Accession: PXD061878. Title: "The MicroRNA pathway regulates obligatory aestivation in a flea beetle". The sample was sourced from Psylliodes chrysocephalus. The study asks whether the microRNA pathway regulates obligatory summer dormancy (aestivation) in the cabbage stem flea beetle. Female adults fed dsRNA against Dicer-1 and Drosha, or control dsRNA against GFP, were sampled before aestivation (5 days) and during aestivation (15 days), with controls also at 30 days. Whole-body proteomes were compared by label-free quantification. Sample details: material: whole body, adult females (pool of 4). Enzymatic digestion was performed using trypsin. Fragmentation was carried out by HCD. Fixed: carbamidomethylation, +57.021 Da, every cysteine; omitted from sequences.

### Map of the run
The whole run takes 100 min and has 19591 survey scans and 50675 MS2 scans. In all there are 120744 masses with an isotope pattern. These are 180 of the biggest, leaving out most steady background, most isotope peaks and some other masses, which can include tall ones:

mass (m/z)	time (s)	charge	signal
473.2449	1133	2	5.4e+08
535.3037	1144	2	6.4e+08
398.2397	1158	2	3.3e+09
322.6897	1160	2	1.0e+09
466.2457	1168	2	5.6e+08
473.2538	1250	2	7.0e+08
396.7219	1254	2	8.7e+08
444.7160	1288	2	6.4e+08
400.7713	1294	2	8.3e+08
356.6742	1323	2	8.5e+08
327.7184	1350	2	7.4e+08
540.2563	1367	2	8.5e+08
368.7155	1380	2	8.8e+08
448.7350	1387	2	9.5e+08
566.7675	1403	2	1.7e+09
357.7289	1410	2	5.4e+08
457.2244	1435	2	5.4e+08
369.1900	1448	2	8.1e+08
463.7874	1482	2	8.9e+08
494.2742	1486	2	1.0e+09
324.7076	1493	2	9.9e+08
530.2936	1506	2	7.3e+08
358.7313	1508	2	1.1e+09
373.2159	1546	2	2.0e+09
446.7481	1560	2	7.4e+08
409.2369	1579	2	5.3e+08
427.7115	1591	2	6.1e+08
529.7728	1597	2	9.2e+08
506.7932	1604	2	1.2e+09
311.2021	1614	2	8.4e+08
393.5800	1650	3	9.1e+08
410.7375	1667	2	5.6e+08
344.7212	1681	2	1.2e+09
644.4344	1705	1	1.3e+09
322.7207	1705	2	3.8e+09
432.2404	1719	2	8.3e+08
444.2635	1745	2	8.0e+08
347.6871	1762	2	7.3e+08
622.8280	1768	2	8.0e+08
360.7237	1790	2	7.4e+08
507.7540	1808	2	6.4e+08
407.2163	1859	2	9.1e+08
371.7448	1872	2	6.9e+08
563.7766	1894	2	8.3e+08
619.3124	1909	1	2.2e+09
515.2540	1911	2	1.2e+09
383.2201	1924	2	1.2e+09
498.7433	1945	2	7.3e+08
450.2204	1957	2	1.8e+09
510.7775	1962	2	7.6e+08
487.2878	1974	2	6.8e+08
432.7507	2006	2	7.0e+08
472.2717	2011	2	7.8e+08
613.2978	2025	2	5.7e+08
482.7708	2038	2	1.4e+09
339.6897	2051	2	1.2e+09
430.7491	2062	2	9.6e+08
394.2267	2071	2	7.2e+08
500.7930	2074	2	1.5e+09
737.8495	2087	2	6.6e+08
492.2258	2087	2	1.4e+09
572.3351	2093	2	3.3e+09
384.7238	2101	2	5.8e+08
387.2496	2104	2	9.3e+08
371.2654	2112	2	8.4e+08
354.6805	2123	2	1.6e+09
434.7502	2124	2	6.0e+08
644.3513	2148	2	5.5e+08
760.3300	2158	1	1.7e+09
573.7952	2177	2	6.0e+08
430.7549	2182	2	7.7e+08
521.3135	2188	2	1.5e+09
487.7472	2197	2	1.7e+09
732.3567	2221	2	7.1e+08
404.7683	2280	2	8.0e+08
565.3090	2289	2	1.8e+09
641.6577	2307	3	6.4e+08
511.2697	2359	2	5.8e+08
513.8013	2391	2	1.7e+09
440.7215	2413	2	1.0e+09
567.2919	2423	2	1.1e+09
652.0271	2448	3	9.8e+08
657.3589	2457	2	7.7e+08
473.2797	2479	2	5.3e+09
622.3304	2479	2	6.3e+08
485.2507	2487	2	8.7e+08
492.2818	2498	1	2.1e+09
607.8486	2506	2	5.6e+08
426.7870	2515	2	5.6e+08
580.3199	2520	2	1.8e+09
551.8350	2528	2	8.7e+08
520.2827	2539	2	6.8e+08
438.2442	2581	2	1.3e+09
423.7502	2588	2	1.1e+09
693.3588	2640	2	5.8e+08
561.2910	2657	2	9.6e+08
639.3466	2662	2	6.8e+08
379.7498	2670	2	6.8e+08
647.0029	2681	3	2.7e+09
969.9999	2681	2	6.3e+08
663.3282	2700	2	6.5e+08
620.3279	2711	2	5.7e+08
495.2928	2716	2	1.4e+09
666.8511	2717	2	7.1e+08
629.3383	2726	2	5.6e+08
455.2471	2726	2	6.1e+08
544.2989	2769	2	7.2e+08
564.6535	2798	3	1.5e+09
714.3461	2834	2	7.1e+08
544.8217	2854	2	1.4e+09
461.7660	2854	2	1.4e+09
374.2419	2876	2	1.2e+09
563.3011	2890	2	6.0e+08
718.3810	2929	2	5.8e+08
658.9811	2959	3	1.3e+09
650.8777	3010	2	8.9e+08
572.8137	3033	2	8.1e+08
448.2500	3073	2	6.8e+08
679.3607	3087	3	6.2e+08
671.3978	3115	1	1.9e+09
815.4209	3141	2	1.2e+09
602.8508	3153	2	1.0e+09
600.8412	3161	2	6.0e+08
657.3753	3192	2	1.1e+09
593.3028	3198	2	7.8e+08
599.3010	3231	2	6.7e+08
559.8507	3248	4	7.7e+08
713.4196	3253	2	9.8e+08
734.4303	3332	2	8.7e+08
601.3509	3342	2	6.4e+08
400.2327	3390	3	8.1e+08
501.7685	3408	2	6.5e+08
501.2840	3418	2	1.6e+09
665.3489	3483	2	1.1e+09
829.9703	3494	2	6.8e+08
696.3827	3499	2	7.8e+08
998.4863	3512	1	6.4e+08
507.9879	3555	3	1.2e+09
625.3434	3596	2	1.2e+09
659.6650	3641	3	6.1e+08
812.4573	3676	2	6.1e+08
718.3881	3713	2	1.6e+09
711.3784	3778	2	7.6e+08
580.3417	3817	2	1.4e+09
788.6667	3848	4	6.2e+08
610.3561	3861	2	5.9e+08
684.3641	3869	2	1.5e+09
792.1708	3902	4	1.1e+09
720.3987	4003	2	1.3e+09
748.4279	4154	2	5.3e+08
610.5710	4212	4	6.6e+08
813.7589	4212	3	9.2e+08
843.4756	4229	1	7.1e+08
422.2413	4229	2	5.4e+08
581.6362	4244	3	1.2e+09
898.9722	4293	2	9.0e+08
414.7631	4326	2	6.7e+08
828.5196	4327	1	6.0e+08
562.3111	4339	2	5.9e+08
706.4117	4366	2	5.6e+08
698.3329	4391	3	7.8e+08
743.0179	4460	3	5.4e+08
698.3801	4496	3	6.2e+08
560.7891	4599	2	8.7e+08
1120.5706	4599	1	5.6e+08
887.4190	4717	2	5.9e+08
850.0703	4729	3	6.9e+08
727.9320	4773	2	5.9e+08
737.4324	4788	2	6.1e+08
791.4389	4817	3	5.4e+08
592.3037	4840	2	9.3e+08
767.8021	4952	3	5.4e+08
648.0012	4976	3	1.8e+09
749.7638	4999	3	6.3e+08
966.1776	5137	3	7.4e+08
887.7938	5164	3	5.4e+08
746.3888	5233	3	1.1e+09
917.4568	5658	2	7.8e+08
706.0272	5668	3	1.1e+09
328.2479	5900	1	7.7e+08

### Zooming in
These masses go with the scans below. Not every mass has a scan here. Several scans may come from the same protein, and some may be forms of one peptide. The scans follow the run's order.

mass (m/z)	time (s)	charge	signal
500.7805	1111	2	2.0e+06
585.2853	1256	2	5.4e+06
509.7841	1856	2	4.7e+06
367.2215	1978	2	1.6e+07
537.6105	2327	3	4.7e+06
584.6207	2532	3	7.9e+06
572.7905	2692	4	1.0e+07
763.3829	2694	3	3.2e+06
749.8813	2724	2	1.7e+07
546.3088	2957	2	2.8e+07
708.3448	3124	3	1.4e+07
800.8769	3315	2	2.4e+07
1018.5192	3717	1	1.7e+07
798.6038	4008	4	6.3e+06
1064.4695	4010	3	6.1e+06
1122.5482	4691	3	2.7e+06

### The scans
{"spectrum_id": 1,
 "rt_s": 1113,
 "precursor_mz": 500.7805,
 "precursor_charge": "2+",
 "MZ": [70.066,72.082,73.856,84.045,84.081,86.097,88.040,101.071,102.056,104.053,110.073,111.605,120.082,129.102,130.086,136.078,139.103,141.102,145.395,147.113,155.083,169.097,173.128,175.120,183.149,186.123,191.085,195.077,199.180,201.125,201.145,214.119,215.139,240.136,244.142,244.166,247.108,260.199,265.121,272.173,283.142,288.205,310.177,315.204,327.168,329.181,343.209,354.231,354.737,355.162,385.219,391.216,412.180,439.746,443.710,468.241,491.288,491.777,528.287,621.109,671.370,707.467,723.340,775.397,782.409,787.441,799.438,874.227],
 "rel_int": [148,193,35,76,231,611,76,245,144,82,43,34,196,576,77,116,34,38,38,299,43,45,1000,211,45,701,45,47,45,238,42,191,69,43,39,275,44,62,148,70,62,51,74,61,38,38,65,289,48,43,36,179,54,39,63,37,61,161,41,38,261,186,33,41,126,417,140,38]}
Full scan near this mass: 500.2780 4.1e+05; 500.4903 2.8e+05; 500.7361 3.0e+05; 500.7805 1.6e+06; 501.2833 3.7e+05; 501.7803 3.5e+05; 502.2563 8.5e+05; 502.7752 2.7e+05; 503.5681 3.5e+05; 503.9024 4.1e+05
Peak identities:
147.113	y1
260.199	y2
671.370	y6
799.438	y7
201.125	b2
329.181	b3
129.102	y1-H2O
130.086	y1-NH3
782.409	y7-NH3
391.216	y7-H2O 2+
723.340	b7-NH3
173.128	a2
283.142	internal QGP
355.162	internal PQE
70.066	imm. P
84.045	imm. E-H2O
84.081	imm. K-NH3
86.097	imm. L/I
101.071	imm. Q
102.056	imm. E
Suggested sequence: SIQGPQEIK selected as M+1 (0.95)
Protein: EGF-like domain-containing protein (PSYICH_LOCUS4582, A0A9P0GB86)

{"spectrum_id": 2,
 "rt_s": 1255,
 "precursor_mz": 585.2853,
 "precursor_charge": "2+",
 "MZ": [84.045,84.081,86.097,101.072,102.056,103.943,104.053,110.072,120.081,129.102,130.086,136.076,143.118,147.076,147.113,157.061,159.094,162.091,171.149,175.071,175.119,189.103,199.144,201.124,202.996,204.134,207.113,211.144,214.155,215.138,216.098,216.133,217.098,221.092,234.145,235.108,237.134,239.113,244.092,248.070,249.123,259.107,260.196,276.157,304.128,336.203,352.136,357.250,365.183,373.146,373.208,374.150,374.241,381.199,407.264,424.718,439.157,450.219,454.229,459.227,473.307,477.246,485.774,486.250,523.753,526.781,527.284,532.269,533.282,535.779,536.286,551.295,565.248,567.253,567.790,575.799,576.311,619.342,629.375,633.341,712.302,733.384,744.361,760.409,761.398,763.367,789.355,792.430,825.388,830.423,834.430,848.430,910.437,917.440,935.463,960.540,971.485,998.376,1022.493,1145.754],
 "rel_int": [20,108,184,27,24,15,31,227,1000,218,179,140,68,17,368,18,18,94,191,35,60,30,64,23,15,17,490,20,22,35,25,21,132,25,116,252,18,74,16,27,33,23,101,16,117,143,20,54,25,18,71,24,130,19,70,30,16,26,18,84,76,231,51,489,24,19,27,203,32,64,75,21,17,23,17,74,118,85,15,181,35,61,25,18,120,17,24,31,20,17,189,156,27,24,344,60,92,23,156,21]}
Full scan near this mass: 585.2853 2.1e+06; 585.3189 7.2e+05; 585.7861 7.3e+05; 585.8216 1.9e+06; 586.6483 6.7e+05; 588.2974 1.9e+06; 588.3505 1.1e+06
Peak identities:
147.113	y1
260.196	y2
374.241	y3
473.307	y4
633.341	y5
761.398	y6
381.199	y6 2+
848.430	y7
424.718	y7 2+
935.463	y8
1022.493	y9
235.108	b2
129.102	y1-H2O
130.086	y1-NH3
830.423	y7-H2O
459.227	y8-H2O 2+
217.098	b2-H2O
304.128	b3-H2O
207.113	a2
147.076	internal SS-CO
157.061	internal SS-H2O
175.071	internal SS
216.098	internal SQ
374.150	internal CVN
84.045	imm. Q-NH3
84.081	imm. K-NH3
86.097	imm. L/I
101.072	imm. Q
120.081	imm. F
Suggested sequence: FSSSQCVNLK (0.99)
Protein: EGF-like domain-containing protein (PSYICH_LOCUS4582, A0A9P0GB86)

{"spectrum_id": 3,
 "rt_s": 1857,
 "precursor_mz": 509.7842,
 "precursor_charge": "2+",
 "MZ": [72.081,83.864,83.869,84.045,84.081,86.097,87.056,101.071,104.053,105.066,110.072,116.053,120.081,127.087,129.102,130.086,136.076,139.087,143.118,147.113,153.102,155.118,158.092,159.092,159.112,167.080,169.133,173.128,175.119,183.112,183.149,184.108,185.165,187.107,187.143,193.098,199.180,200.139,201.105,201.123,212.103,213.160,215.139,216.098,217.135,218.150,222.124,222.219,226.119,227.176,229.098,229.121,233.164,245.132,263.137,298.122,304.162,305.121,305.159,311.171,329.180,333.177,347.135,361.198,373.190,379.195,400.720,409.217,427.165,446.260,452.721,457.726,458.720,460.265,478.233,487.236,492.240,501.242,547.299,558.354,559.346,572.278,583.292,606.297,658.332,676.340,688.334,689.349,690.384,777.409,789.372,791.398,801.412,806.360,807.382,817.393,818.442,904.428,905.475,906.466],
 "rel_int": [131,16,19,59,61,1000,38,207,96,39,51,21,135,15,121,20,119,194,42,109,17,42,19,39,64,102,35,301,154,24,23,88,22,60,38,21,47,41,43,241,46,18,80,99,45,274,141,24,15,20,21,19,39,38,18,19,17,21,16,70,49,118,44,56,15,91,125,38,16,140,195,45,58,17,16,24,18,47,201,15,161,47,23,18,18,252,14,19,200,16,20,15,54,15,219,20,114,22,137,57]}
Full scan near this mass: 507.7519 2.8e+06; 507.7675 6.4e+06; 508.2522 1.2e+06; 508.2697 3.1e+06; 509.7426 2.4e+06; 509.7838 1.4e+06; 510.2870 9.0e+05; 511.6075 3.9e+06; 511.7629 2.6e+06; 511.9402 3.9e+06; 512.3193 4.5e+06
Peak identities:
147.113	y1
218.150	y2
333.177	y3
446.260	y4
559.346	y5
690.384	y6
818.442	y7
905.475	y8
201.123	b2
329.180	b3
801.412	b7
129.102	y1-H2O
130.086	y1-NH3
200.139	y2-H2O
400.720	y7-H2O 2+
183.112	b2-H2O
311.171	b3-H2O
173.128	a2
199.180	internal IL-CO
216.098	internal SQ
217.135	internal MI-CO
227.176	internal IL
245.132	internal MI
347.135	internal SQM
373.190	internal QMI
84.045	imm. Q-NH3
84.081	imm. K-NH3
86.097	imm. L/I
101.071	imm. Q
104.053	imm. M
Suggested sequence: LSQMILDAK (0.99)
Protein: PCI domain-containing protein (PSYICH_LOCUS15263, A0A9P0DBS7)

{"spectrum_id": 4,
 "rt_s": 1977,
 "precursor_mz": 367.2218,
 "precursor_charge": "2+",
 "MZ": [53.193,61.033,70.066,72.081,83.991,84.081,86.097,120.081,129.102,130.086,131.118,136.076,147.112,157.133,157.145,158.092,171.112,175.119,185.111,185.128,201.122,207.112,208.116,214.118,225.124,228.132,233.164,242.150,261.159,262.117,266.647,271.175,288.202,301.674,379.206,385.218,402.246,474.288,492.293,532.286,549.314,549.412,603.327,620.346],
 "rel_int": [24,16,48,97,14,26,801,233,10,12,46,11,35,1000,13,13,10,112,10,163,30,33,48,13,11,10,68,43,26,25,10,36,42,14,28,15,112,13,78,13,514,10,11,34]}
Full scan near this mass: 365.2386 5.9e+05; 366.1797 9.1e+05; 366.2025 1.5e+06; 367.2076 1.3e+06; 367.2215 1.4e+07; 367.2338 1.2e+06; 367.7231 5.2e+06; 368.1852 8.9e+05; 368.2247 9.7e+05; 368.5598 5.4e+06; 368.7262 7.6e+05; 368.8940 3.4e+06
Peak identities: no assignments
Suggested sequence: unidentified

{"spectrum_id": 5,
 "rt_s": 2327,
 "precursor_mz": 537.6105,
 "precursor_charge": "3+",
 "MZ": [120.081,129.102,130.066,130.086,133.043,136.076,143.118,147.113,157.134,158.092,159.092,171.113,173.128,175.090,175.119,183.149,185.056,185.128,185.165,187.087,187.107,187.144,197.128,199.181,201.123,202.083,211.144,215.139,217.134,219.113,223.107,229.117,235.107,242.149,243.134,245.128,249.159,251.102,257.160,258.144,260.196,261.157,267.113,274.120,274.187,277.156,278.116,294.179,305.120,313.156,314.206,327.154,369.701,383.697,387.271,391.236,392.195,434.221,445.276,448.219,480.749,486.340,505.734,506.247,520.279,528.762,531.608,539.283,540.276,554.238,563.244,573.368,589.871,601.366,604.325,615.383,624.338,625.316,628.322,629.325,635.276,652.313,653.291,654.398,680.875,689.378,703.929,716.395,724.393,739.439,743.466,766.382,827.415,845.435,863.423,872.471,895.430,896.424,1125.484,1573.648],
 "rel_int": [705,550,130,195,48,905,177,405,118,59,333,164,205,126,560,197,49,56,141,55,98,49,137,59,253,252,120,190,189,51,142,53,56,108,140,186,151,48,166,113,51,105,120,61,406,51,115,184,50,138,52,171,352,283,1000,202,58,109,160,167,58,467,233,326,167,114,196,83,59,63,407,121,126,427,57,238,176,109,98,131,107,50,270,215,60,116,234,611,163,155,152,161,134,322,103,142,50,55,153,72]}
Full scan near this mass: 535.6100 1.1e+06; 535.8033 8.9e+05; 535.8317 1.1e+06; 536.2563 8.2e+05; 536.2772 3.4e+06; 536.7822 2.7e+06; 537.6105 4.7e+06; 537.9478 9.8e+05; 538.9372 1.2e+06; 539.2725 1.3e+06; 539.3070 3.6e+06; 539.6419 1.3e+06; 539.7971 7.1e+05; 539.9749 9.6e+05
Peak identities:
175.119	y1
274.187	y2
387.271	y3
486.340	y4
601.366	y5
716.395	y6
845.435	y7
327.154	b5 2+
766.382	b6
383.697	b6 2+
895.430	b7
448.219	b7 2+
505.734	b8 2+
1125.484	b9
563.244	b9 2+
158.092	y1-NH3
257.160	y2-NH3
506.247	b4-H2O
554.238	b9-H2O 2+
531.608	prec-H2O 3+
120.081	imm. F
Suggested sequence: (pyro)-QFKHELEDDVIVR (0.99)
Protein: PCI domain-containing protein (PSYICH_LOCUS15263, A0A9P0DBS7)

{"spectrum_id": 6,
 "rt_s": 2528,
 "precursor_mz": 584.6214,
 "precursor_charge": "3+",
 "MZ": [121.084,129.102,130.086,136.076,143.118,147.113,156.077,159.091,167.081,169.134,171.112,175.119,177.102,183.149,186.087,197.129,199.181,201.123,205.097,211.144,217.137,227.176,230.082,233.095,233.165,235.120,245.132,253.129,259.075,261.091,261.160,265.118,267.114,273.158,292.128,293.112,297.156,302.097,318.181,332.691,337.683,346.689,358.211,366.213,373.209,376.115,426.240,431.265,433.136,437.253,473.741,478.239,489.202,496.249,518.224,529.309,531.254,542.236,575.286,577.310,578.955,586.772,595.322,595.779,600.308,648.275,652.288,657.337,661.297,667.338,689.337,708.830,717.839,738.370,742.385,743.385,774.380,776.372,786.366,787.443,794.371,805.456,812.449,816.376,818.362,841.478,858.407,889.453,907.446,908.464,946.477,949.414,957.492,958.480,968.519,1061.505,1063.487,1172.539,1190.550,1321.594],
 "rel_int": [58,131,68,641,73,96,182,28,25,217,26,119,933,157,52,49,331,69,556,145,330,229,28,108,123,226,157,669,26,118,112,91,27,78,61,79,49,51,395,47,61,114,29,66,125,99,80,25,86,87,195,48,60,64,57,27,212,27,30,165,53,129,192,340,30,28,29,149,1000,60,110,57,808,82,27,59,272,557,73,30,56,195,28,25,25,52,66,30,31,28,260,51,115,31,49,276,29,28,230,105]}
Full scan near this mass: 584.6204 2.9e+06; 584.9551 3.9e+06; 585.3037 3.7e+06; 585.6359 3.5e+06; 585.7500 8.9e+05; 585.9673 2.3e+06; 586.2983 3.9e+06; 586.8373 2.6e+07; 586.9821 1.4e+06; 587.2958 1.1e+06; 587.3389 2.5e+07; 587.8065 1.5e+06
Peak identities:
147.113	y1
373.209	y3
529.309	y4
689.337	y5
776.372	y6
889.453	y7
946.477	y8
473.741	y8 2+
1061.505	y9
531.254	y9 2+
1190.550	y10
595.779	y10 2+
1321.594	y11
661.297	y11 2+
717.839	y12 2+
774.380	y13 2+
205.097	b2
318.181	b3
431.265	b4
129.102	y1-H2O
130.086	y1-NH3
1172.539	y10-H2O
586.772	y10-H2O 2+
652.288	y11-H2O 2+
708.830	y12-H2O 2+
794.371	b14-H2O 2+
177.102	a2
143.118	internal GI-CO
171.112	internal GI
199.181	internal IL-CO
201.123	internal IS
217.137	internal LM-CO
227.176	internal IL
233.095	internal ME-CO
233.165	internal FI-CO
245.132	internal LM
261.091	internal ME
261.160	internal FI
302.097	internal EDG
376.115	internal MED
433.136	internal MEDG
489.202	internal LMED
Suggested sequence: GFILMEDGISCRPEK (0.99)
Protein: EGF-like domain-containing protein (PSYICH_LOCUS4582, A0A9P0GB86)

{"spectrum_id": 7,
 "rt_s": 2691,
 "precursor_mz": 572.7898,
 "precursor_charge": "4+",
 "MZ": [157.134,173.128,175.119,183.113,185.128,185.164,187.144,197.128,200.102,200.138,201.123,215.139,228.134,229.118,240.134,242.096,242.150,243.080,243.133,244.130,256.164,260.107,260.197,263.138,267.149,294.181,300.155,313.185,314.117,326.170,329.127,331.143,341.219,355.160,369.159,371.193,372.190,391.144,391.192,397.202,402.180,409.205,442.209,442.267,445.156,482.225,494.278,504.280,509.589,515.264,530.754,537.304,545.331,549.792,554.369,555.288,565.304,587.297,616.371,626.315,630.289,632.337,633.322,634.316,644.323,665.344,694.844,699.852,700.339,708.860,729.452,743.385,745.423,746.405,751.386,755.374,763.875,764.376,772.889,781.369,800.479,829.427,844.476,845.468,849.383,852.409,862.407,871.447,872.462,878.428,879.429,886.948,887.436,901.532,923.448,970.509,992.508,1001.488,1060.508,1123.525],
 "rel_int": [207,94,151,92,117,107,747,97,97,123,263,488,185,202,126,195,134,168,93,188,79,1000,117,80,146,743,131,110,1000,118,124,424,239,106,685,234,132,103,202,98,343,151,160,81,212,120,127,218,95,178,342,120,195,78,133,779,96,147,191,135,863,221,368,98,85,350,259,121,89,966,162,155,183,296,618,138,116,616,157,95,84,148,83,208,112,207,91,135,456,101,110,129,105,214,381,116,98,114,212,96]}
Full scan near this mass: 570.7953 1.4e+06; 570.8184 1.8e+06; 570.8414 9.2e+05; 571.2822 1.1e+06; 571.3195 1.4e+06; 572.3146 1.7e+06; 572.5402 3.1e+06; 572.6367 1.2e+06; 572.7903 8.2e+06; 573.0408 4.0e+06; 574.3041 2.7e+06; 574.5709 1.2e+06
Peak identities:
294.181	y2
409.205	y3
537.304	y4
781.369	y6
391.192	y6 2+
852.409	y7
923.448	y8
1060.508	y9
530.754	y9 2+
587.297	y10 2+
665.344	y12 2+
708.860	y13 2+
772.889	y14 2+
829.427	y15 2+
886.948	y16 2+
260.107	b2
331.143	b3
402.180	b4
515.264	b5
630.289	b6
699.852	y13-H2O 2+
700.339	y13-NH3 2+
763.875	y14-H2O 2+
764.376	y14-NH3 2+
878.428	y16-NH3 2+
242.096	b2-H2O
243.080	b2-NH3
314.117	b3-NH3
157.134	internal AL-CO
185.128	internal AL
200.102	internal QA
201.123	internal LD-CO
229.118	internal LD
242.150	internal LQ
244.130	internal KD
256.164	internal AAL
300.155	internal ALD
371.193	internal AALD
372.190	internal QSGV
Suggested sequence: MQAALDLQSGVLHAADEKDFK selected as M+1 (0.99)
Protein: PCI domain-containing protein (PSYICH_LOCUS15263, A0A9P0DBS7)

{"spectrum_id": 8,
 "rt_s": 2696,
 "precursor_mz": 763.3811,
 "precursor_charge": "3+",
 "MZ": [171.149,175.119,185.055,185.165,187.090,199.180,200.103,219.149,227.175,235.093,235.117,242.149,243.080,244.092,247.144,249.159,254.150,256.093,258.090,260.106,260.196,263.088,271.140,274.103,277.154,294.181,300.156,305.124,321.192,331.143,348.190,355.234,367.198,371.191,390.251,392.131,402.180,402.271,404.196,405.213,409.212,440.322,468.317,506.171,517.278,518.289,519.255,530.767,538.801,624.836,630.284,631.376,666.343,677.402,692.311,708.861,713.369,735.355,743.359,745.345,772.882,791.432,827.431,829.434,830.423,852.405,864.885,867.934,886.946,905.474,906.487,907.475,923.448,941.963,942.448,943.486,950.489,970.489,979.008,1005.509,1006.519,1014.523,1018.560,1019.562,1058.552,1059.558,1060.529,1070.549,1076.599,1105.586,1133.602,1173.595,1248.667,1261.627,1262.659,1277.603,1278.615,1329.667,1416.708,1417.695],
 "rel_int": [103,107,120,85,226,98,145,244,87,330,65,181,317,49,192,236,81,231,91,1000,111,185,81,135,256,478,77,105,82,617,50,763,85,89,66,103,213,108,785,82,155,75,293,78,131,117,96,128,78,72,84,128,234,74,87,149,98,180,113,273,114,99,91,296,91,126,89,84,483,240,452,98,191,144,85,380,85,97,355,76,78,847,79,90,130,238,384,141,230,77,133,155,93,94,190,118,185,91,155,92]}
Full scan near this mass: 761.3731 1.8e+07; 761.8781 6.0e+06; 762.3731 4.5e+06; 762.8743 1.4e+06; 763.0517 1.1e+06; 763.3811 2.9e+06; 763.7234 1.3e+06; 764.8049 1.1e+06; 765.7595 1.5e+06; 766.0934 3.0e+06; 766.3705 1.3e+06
Peak identities:
294.181	y2
409.212	y3
666.343	y5
852.405	y7
923.448	y8
530.767	y9 2+
1173.595	y10
1329.667	y12
1416.708	y13
708.861	y13 2+
772.882	y14 2+
829.434	y15 2+
886.946	y16 2+
943.486	y17 2+
979.008	y18 2+
1014.523	y19 2+
260.106	b2
331.143	b3
402.180	b4
630.284	b6
277.154	y2-NH3
970.489	y18-NH3 2+
1005.509	y19-H2O 2+
243.080	b2-NH3
271.140	internal QAA
300.156	internal ALD
371.191	internal AALD
Suggested sequence: MQAALDLQSGVLHAADEKDFK selected as M+1 (0.90)
Protein: PCI domain-containing protein (PSYICH_LOCUS15263, A0A9P0DBS7)

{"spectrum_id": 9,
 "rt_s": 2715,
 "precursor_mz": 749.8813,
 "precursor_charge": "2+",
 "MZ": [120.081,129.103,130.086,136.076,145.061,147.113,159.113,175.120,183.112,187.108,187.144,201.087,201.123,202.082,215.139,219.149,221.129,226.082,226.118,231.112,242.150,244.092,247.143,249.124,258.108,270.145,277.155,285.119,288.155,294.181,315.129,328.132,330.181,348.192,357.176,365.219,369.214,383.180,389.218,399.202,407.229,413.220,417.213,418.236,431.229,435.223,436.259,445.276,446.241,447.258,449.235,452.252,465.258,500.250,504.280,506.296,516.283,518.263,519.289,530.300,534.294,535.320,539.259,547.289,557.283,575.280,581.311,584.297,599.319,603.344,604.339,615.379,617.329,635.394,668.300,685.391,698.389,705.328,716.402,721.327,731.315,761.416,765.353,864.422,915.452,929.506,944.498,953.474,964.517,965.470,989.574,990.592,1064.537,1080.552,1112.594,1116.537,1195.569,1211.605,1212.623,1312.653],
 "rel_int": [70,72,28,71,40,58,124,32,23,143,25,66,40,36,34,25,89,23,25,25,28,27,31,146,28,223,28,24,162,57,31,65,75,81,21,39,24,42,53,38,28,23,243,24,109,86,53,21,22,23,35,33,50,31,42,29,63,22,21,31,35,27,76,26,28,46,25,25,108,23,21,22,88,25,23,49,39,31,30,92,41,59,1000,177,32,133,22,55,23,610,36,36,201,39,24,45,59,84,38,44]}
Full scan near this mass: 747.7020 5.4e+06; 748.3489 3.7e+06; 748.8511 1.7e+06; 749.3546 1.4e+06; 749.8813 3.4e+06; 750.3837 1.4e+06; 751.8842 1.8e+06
Peak identities:
175.120	y1
539.259	y5
668.300	y6
765.353	y7
383.180	y7 2+
864.422	y8
965.470	y9
1064.537	y10
1211.605	y11
1312.653	y12
187.108	b2
288.155	b3
435.223	b4
534.294	b5
270.145	b3-H2O
417.213	b4-H2O
516.283	b5-H2O
617.329	b6-H2O
716.402	b7-H2O
159.113	a2
407.229	a4
506.296	a5
145.061	internal SG
183.112	internal VT-H2O
201.123	internal VT
219.149	internal FV-CO
221.129	internal TF-CO
231.112	internal TF-H2O
247.143	internal FV
249.124	internal TF
330.181	internal VTF-H2O
348.192	internal VTF
447.258	internal VTFV
120.081	imm. F
136.076	imm. Y
Suggested sequence: SVTFVTVPEGYSGR (0.99)
Protein: 1,4-alpha-glucan branching enzyme (PSYICH_LOCUS12677, A0A9P0GJT3)

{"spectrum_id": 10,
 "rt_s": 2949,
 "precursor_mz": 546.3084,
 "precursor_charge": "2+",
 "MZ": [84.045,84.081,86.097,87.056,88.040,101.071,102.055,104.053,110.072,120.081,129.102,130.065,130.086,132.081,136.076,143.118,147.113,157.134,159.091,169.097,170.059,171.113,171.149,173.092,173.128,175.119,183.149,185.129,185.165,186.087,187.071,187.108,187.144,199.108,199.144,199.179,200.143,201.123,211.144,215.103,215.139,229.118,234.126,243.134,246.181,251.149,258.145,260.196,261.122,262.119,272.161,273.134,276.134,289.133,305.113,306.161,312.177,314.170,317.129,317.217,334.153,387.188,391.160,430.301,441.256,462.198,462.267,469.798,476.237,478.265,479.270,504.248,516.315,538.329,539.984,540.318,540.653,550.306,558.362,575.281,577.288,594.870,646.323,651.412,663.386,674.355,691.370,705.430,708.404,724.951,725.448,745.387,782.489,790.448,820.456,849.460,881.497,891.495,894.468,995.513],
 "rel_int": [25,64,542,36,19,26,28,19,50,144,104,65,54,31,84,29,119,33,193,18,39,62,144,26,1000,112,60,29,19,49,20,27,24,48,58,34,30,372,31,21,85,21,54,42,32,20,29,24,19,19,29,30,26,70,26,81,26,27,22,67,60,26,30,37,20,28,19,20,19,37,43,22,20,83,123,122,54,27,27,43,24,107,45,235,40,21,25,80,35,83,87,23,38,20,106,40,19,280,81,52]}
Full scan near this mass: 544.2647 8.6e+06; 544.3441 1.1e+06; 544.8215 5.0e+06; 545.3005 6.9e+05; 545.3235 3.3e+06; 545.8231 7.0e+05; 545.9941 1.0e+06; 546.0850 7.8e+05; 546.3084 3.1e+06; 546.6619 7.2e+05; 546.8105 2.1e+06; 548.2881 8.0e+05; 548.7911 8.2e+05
Peak identities:
147.113	y1
246.181	y2
317.217	y3
430.301	y4
558.362	y5
705.430	y6
820.456	y7
891.495	y8
201.123	b2
272.161	b3
387.188	b4
129.102	y1-H2O
130.086	y1-NH3
173.128	a2
143.118	internal AV-CO
157.134	internal LA-CO
171.113	internal AV
185.129	internal LA
187.071	internal AD
276.134	internal FQ
391.160	internal DFQ
462.198	internal ADFQ
504.248	internal DFQL
84.045	imm. Q-NH3
84.081	imm. K-NH3
86.097	imm. L/I
88.040	imm. D
101.071	imm. Q
120.081	imm. F
Suggested sequence: SLADFQLAVK (0.99)
Protein: PCI domain-containing protein (PSYICH_LOCUS15263, A0A9P0DBS7)

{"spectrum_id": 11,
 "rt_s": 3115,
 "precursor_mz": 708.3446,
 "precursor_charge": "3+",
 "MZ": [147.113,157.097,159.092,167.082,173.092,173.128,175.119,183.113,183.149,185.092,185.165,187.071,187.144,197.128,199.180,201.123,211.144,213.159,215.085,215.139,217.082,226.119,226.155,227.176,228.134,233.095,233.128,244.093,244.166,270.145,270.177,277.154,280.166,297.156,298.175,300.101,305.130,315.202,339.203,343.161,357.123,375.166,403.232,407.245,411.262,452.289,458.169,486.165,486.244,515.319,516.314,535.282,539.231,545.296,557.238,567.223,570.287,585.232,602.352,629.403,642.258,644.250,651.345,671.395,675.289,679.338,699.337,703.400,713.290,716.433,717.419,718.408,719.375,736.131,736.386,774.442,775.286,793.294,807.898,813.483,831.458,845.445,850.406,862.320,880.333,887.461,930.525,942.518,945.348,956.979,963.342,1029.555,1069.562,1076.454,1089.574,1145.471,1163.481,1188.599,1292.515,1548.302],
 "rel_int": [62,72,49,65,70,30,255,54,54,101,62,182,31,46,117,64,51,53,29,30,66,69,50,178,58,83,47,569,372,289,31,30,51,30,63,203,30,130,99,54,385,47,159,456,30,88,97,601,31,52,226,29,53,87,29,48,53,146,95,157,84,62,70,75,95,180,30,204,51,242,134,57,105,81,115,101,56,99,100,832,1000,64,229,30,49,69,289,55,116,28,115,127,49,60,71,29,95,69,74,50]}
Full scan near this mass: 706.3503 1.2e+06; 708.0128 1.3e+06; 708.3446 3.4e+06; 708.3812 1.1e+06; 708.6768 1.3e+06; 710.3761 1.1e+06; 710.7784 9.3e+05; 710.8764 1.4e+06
Peak identities:
175.119	y1
403.232	y3
516.314	y4
629.403	y5
315.202	y5 2+
716.433	y6
813.483	y7
407.245	y7 2+
942.518	y8
1029.555	y9
793.294	b6
880.333	b7
644.250	b5-H2O
775.286	b6-H2O
862.320	b7-H2O
1076.454	b9-H2O
1163.481	b10-H2O
1292.515	b11-H2O
233.095	a2
280.166	internal PSL-H2O
298.175	internal PSL
411.262	internal PSLI
Suggested sequence: EMYTHMSTLSEPSLIIDR (0.99)
Protein: 1,4-alpha-glucan branching enzyme (PSYICH_LOCUS12677, A0A9P0GJT3)

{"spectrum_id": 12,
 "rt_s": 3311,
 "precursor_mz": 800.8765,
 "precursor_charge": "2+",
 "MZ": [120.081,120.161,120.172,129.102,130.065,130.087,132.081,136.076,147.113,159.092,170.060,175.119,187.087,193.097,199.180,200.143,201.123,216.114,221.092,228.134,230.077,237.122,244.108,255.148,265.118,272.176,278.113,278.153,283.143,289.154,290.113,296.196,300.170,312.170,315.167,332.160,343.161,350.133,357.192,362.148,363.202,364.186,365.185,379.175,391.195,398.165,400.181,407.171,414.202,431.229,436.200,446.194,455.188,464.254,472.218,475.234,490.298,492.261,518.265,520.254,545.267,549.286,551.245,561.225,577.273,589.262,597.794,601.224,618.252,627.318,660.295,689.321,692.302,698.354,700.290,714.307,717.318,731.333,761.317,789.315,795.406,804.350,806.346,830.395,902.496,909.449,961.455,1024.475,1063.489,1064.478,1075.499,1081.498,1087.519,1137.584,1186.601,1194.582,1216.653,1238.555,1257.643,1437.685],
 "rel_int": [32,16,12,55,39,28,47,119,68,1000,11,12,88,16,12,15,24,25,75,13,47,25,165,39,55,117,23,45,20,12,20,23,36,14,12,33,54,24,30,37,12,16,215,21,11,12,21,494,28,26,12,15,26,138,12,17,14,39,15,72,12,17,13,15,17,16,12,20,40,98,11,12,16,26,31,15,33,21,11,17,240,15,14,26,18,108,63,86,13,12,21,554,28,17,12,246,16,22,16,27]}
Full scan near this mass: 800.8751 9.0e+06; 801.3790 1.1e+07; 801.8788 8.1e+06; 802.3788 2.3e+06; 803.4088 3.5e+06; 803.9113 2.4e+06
Peak identities:
147.113	y1
278.153	y2
365.185	y3
464.254	y4
627.318	y5
698.354	y6
795.406	y7
909.449	y8
1024.475	y9
1081.498	y10
1194.582	y11
597.794	y11 2+
1437.685	y13
221.092	b2
407.171	b3
520.254	b4
577.273	b5
692.302	b6
806.346	b7
129.102	y1-H2O
130.087	y1-NH3
1063.489	y10-H2O
1064.478	y10-NH3
789.315	b7-NH3
193.097	a2
379.175	a3
492.261	a4
216.114	internal GW-CO
230.077	internal DN
244.108	internal GW
272.176	internal WL-CO
300.170	internal WL
332.160	internal PAY
357.192	internal GWL
398.165	internal DNPA
400.181	internal LGDN
431.229	internal PAYV
472.218	internal WLGD
136.076	imm. Y
159.092	imm. W
Suggested sequence: YGWLGDNPAYVSMK (0.99)
Protein: 1,4-alpha-glucan branching enzyme (PSYICH_LOCUS12677, A0A9P0GJT3)

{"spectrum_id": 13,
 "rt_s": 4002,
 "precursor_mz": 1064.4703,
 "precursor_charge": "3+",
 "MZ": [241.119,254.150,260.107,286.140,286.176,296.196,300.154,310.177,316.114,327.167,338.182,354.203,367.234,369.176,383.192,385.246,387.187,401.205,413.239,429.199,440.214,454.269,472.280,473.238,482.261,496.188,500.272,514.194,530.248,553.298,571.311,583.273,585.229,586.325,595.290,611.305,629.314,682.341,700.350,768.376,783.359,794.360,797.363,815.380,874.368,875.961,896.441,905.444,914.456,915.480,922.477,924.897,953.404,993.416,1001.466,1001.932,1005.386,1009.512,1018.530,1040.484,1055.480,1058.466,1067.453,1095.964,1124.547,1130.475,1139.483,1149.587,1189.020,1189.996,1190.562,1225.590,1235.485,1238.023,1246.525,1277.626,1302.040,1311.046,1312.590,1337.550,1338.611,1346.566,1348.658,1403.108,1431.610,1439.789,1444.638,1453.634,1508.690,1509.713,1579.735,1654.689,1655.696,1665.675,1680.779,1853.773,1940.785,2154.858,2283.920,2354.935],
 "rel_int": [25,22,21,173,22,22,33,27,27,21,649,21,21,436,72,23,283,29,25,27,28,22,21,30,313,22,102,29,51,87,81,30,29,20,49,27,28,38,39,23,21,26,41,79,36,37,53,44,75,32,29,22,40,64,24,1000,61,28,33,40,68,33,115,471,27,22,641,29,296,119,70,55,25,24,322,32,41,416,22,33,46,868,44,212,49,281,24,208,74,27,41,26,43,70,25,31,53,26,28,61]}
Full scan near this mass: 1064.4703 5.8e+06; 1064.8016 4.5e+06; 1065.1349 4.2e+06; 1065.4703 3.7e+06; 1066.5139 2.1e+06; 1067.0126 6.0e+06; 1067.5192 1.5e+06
Peak identities:
338.182	y2
1005.386	y8
1235.485	y10
1431.610	y12
794.360	y13 2+
874.368	y14 2+
924.897	y15 2+
953.404	y16 2+
1001.932	y17 2+
1067.453	y18 2+
1095.964	y19 2+
1139.483	y20 2+
1189.020	y21 2+
1246.525	y22 2+
1311.046	y23 2+
1346.566	y24 2+
1403.108	y25 2+
1453.634	y26 2+
286.140	b3
387.187	b4
500.272	b5
571.311	b6
700.350	b7
815.380	b8
914.456	b9
1001.466	b10
993.416	y17-NH3 2+
1130.475	y20-H2O 2+
1238.023	y22-NH3 2+
1302.040	y23-H2O 2+
1337.550	y24-H2O 2+
369.176	b4-H2O
482.261	b5-H2O
553.298	b6-H2O
682.341	b7-H2O
797.363	b8-H2O
896.441	b9-H2O
1040.484	b11-H2O
472.280	a5
1058.466	prec-H2O 3+
286.176	internal TIA
316.114	internal AED
385.246	internal AVTI
429.199	internal IAED
Suggested sequence: DAVTIAEDVSGMPGTCRPVTEGCMGFDYR (0.99)
Protein: 1,4-alpha-glucan branching enzyme (PSYICH_LOCUS12677, A0A9P0GJT3)

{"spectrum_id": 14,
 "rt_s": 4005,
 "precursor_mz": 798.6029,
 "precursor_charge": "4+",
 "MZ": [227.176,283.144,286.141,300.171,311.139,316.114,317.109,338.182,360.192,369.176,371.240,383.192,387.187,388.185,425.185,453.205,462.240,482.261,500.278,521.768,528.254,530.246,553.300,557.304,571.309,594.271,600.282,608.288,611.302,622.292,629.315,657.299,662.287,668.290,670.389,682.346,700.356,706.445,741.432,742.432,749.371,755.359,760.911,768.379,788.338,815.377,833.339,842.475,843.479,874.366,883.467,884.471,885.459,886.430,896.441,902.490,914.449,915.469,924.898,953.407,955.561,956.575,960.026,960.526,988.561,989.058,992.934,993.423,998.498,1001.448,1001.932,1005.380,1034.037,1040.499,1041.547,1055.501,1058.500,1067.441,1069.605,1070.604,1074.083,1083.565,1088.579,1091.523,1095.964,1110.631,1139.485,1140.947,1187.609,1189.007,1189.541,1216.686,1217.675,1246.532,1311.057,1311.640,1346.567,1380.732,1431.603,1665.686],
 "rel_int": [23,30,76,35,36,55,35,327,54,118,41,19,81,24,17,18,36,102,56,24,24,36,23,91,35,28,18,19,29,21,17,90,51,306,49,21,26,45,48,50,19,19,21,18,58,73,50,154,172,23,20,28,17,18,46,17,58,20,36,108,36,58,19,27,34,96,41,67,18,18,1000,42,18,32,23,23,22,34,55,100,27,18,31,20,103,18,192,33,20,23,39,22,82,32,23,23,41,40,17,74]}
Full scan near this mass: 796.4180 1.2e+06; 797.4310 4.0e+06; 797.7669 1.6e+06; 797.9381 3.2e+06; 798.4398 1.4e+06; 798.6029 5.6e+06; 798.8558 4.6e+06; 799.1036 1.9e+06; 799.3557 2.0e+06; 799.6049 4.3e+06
Same neutral mass as scan 13, at another charge and at about the same time. Shared peaks include that scan's y17 2+, y18 2+, y19 2+, y20 2+, y21 2+, y22 2+, y23 2+ and y24 2+.
Peak identities:
338.182	y2
453.205	y3
600.282	y4
657.299	y5
788.338	y6
1005.380	y8
1431.603	y12
874.366	y14 2+
924.898	y15 2+
953.407	y16 2+
1001.932	y17 2+
668.290	y17 3+
1067.441	y18 2+
1095.964	y19 2+
1139.485	y20 2+
1189.007	y21 2+
1246.532	y22 2+
1311.057	y23 2+
1346.567	y24 2+
286.141	b3
387.187	b4
500.278	b5
571.309	b6
700.356	b7
815.377	b8
914.449	b9
1058.500	b11
1189.541	b12
992.934	y17-H2O 2+
993.423	y17-NH3 2+
369.176	b4-H2O
482.261	b5-H2O
553.300	b6-H2O
682.346	b7-H2O
896.441	b9-H2O
1040.499	b11-H2O
316.114	internal AED
Suggested sequence: DAVTIAEDVSGMPGTCRPVTEGCMGFDYR (0.99)
Protein: 1,4-alpha-glucan branching enzyme (PSYICH_LOCUS12677, A0A9P0GJT3)

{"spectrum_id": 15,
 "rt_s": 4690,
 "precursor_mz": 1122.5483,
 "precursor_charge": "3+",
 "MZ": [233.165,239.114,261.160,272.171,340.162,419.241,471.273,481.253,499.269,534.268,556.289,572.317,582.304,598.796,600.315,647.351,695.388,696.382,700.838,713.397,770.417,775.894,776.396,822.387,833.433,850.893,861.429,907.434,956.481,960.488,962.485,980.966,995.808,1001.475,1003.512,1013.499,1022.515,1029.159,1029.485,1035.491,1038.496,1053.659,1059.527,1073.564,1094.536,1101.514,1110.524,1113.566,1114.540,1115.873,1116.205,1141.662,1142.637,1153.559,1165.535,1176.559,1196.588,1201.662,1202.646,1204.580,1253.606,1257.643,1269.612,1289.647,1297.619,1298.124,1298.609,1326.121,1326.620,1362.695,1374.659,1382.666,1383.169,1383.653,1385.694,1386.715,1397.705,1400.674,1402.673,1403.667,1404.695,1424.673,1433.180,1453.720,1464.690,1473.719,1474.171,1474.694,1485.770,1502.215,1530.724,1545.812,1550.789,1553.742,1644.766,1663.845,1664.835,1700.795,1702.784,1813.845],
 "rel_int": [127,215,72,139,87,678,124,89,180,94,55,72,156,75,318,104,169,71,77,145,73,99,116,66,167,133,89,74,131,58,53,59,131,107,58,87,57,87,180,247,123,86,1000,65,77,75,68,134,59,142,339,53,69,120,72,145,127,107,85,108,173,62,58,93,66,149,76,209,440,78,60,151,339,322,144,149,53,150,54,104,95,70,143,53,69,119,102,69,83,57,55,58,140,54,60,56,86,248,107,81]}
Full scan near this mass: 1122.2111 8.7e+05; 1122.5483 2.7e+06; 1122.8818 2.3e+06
Peak identities:
272.171	y2
419.241	y3
534.268	y4
647.351	y5
833.433	y6
962.485	y7
1059.527	y8
1196.588	y9
598.796	y9 2+
1253.606	y10
1400.674	y11
700.838	y11 2+
822.387	y13 2+
1700.795	y14
850.893	y14 2+
1813.845	y15
907.434	y15 2+
980.966	y16 2+
1094.536	y18 2+
1204.580	y20 2+
1297.619	y22 2+
1326.121	y23 2+
1382.666	y24 2+
1433.180	y25 2+
1001.475	y26 3+
261.160	b2
499.269	b4
600.315	b5
713.397	b6
770.417	b7
956.481	b9
1013.499	b10
1176.559	b11
1289.647	b12
1550.789	b14
775.894	b14 2+
1663.845	b15
1383.653	y11-NH3
1029.485	y17-NH3 2+
1424.673	y25-NH3 2+
481.253	b4-H2O
582.304	b5-H2O
695.388	b6-H2O
1385.694	b13-H2O
1464.690	b26-NH3 2+
233.165	a2
471.273	a4
572.317	a5
1115.873	prec-H2O 3+
1116.205	prec-NH3 3+
239.114	internal TH
340.162	internal THT
776.396	b14 2+ M+1
1298.124	y22 2+ M+1
1326.620	y23 2+ M+1
1383.169	y24 2+ M+1
1664.835	b15 M+1
Suggested sequence: FITHTLGGEGYLNFIGNEFGHPEWLDFPR selected as M+2 (0.99)
Protein: 1,4-alpha-glucan branching enzyme (PSYICH_LOCUS12677, A0A9P0GJT3)

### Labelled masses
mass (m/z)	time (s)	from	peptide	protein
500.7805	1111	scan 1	SIQGPQEIK selected as M+1	EGF-like domain-containing protein (A0A9P0GB86)
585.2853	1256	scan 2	FSSSQCVNLK	EGF-like domain-containing protein (A0A9P0GB86)
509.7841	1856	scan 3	LSQMILDAK	PCI domain-containing protein (A0A9P0DBS7)
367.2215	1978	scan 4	unknown	-
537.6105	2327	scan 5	(pyro)-QFKHELEDDVIVR	PCI domain-containing protein (A0A9P0DBS7)
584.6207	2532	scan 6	GFILMEDGISCRPEK	EGF-like domain-containing protein (A0A9P0GB86)
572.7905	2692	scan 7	MQAALDLQSGVLHAADEKDFK selected as M+1	PCI domain-containing protein (A0A9P0DBS7)
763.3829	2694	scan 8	MQAALDLQSGVLHAADEKDFK selected as M+1	PCI domain-containing protein (A0A9P0DBS7)
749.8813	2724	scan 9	SVTFVTVPEGYSGR	1,4-alpha-glucan branching enzyme (A0A9P0GJT3)
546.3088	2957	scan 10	SLADFQLAVK	PCI domain-containing protein (A0A9P0DBS7)
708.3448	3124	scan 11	EMYTHMSTLSEPSLIIDR	1,4-alpha-glucan branching enzyme (A0A9P0GJT3)
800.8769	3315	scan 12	YGWLGDNPAYVSMK	1,4-alpha-glucan branching enzyme (A0A9P0GJT3)
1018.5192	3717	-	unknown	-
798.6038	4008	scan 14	DAVTIAEDVSGMPGTCRPVTEGCMGFDYR	1,4-alpha-glucan branching enzyme (A0A9P0GJT3)
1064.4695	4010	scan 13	DAVTIAEDVSGMPGTCRPVTEGCMGFDYR	1,4-alpha-glucan branching enzyme (A0A9P0GJT3)
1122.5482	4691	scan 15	FITHTLGGEGYLNFIGNEFGHPEWLDFPR selected as M+2	1,4-alpha-glucan branching enzyme (A0A9P0GJT3)

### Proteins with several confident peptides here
- Scans 1, 2 and 6: 3 peptides of EGF-like domain-containing protein (PSYICH_LOCUS4582, A0A9P0GB86). These scans cover residues 203-217, 870-879 and 1119-1127 of its 1157 residues.
- Scans 3, 5, 7, 8 and 10: 4 peptides of PCI domain-containing protein (PSYICH_LOCUS15263, A0A9P0DBS7). These scans cover residues 197-217, 289-311 and 356-364 of its 413 residues.
- Scans 9, 11, 12, 13, 14 and 15: 5 peptides of 1,4-alpha-glucan branching enzyme (PSYICH_LOCUS12677, A0A9P0GJT3). These scans cover residues 400-428, 492-509, 519-547, 588-601 and 660-673 of its 692 residues.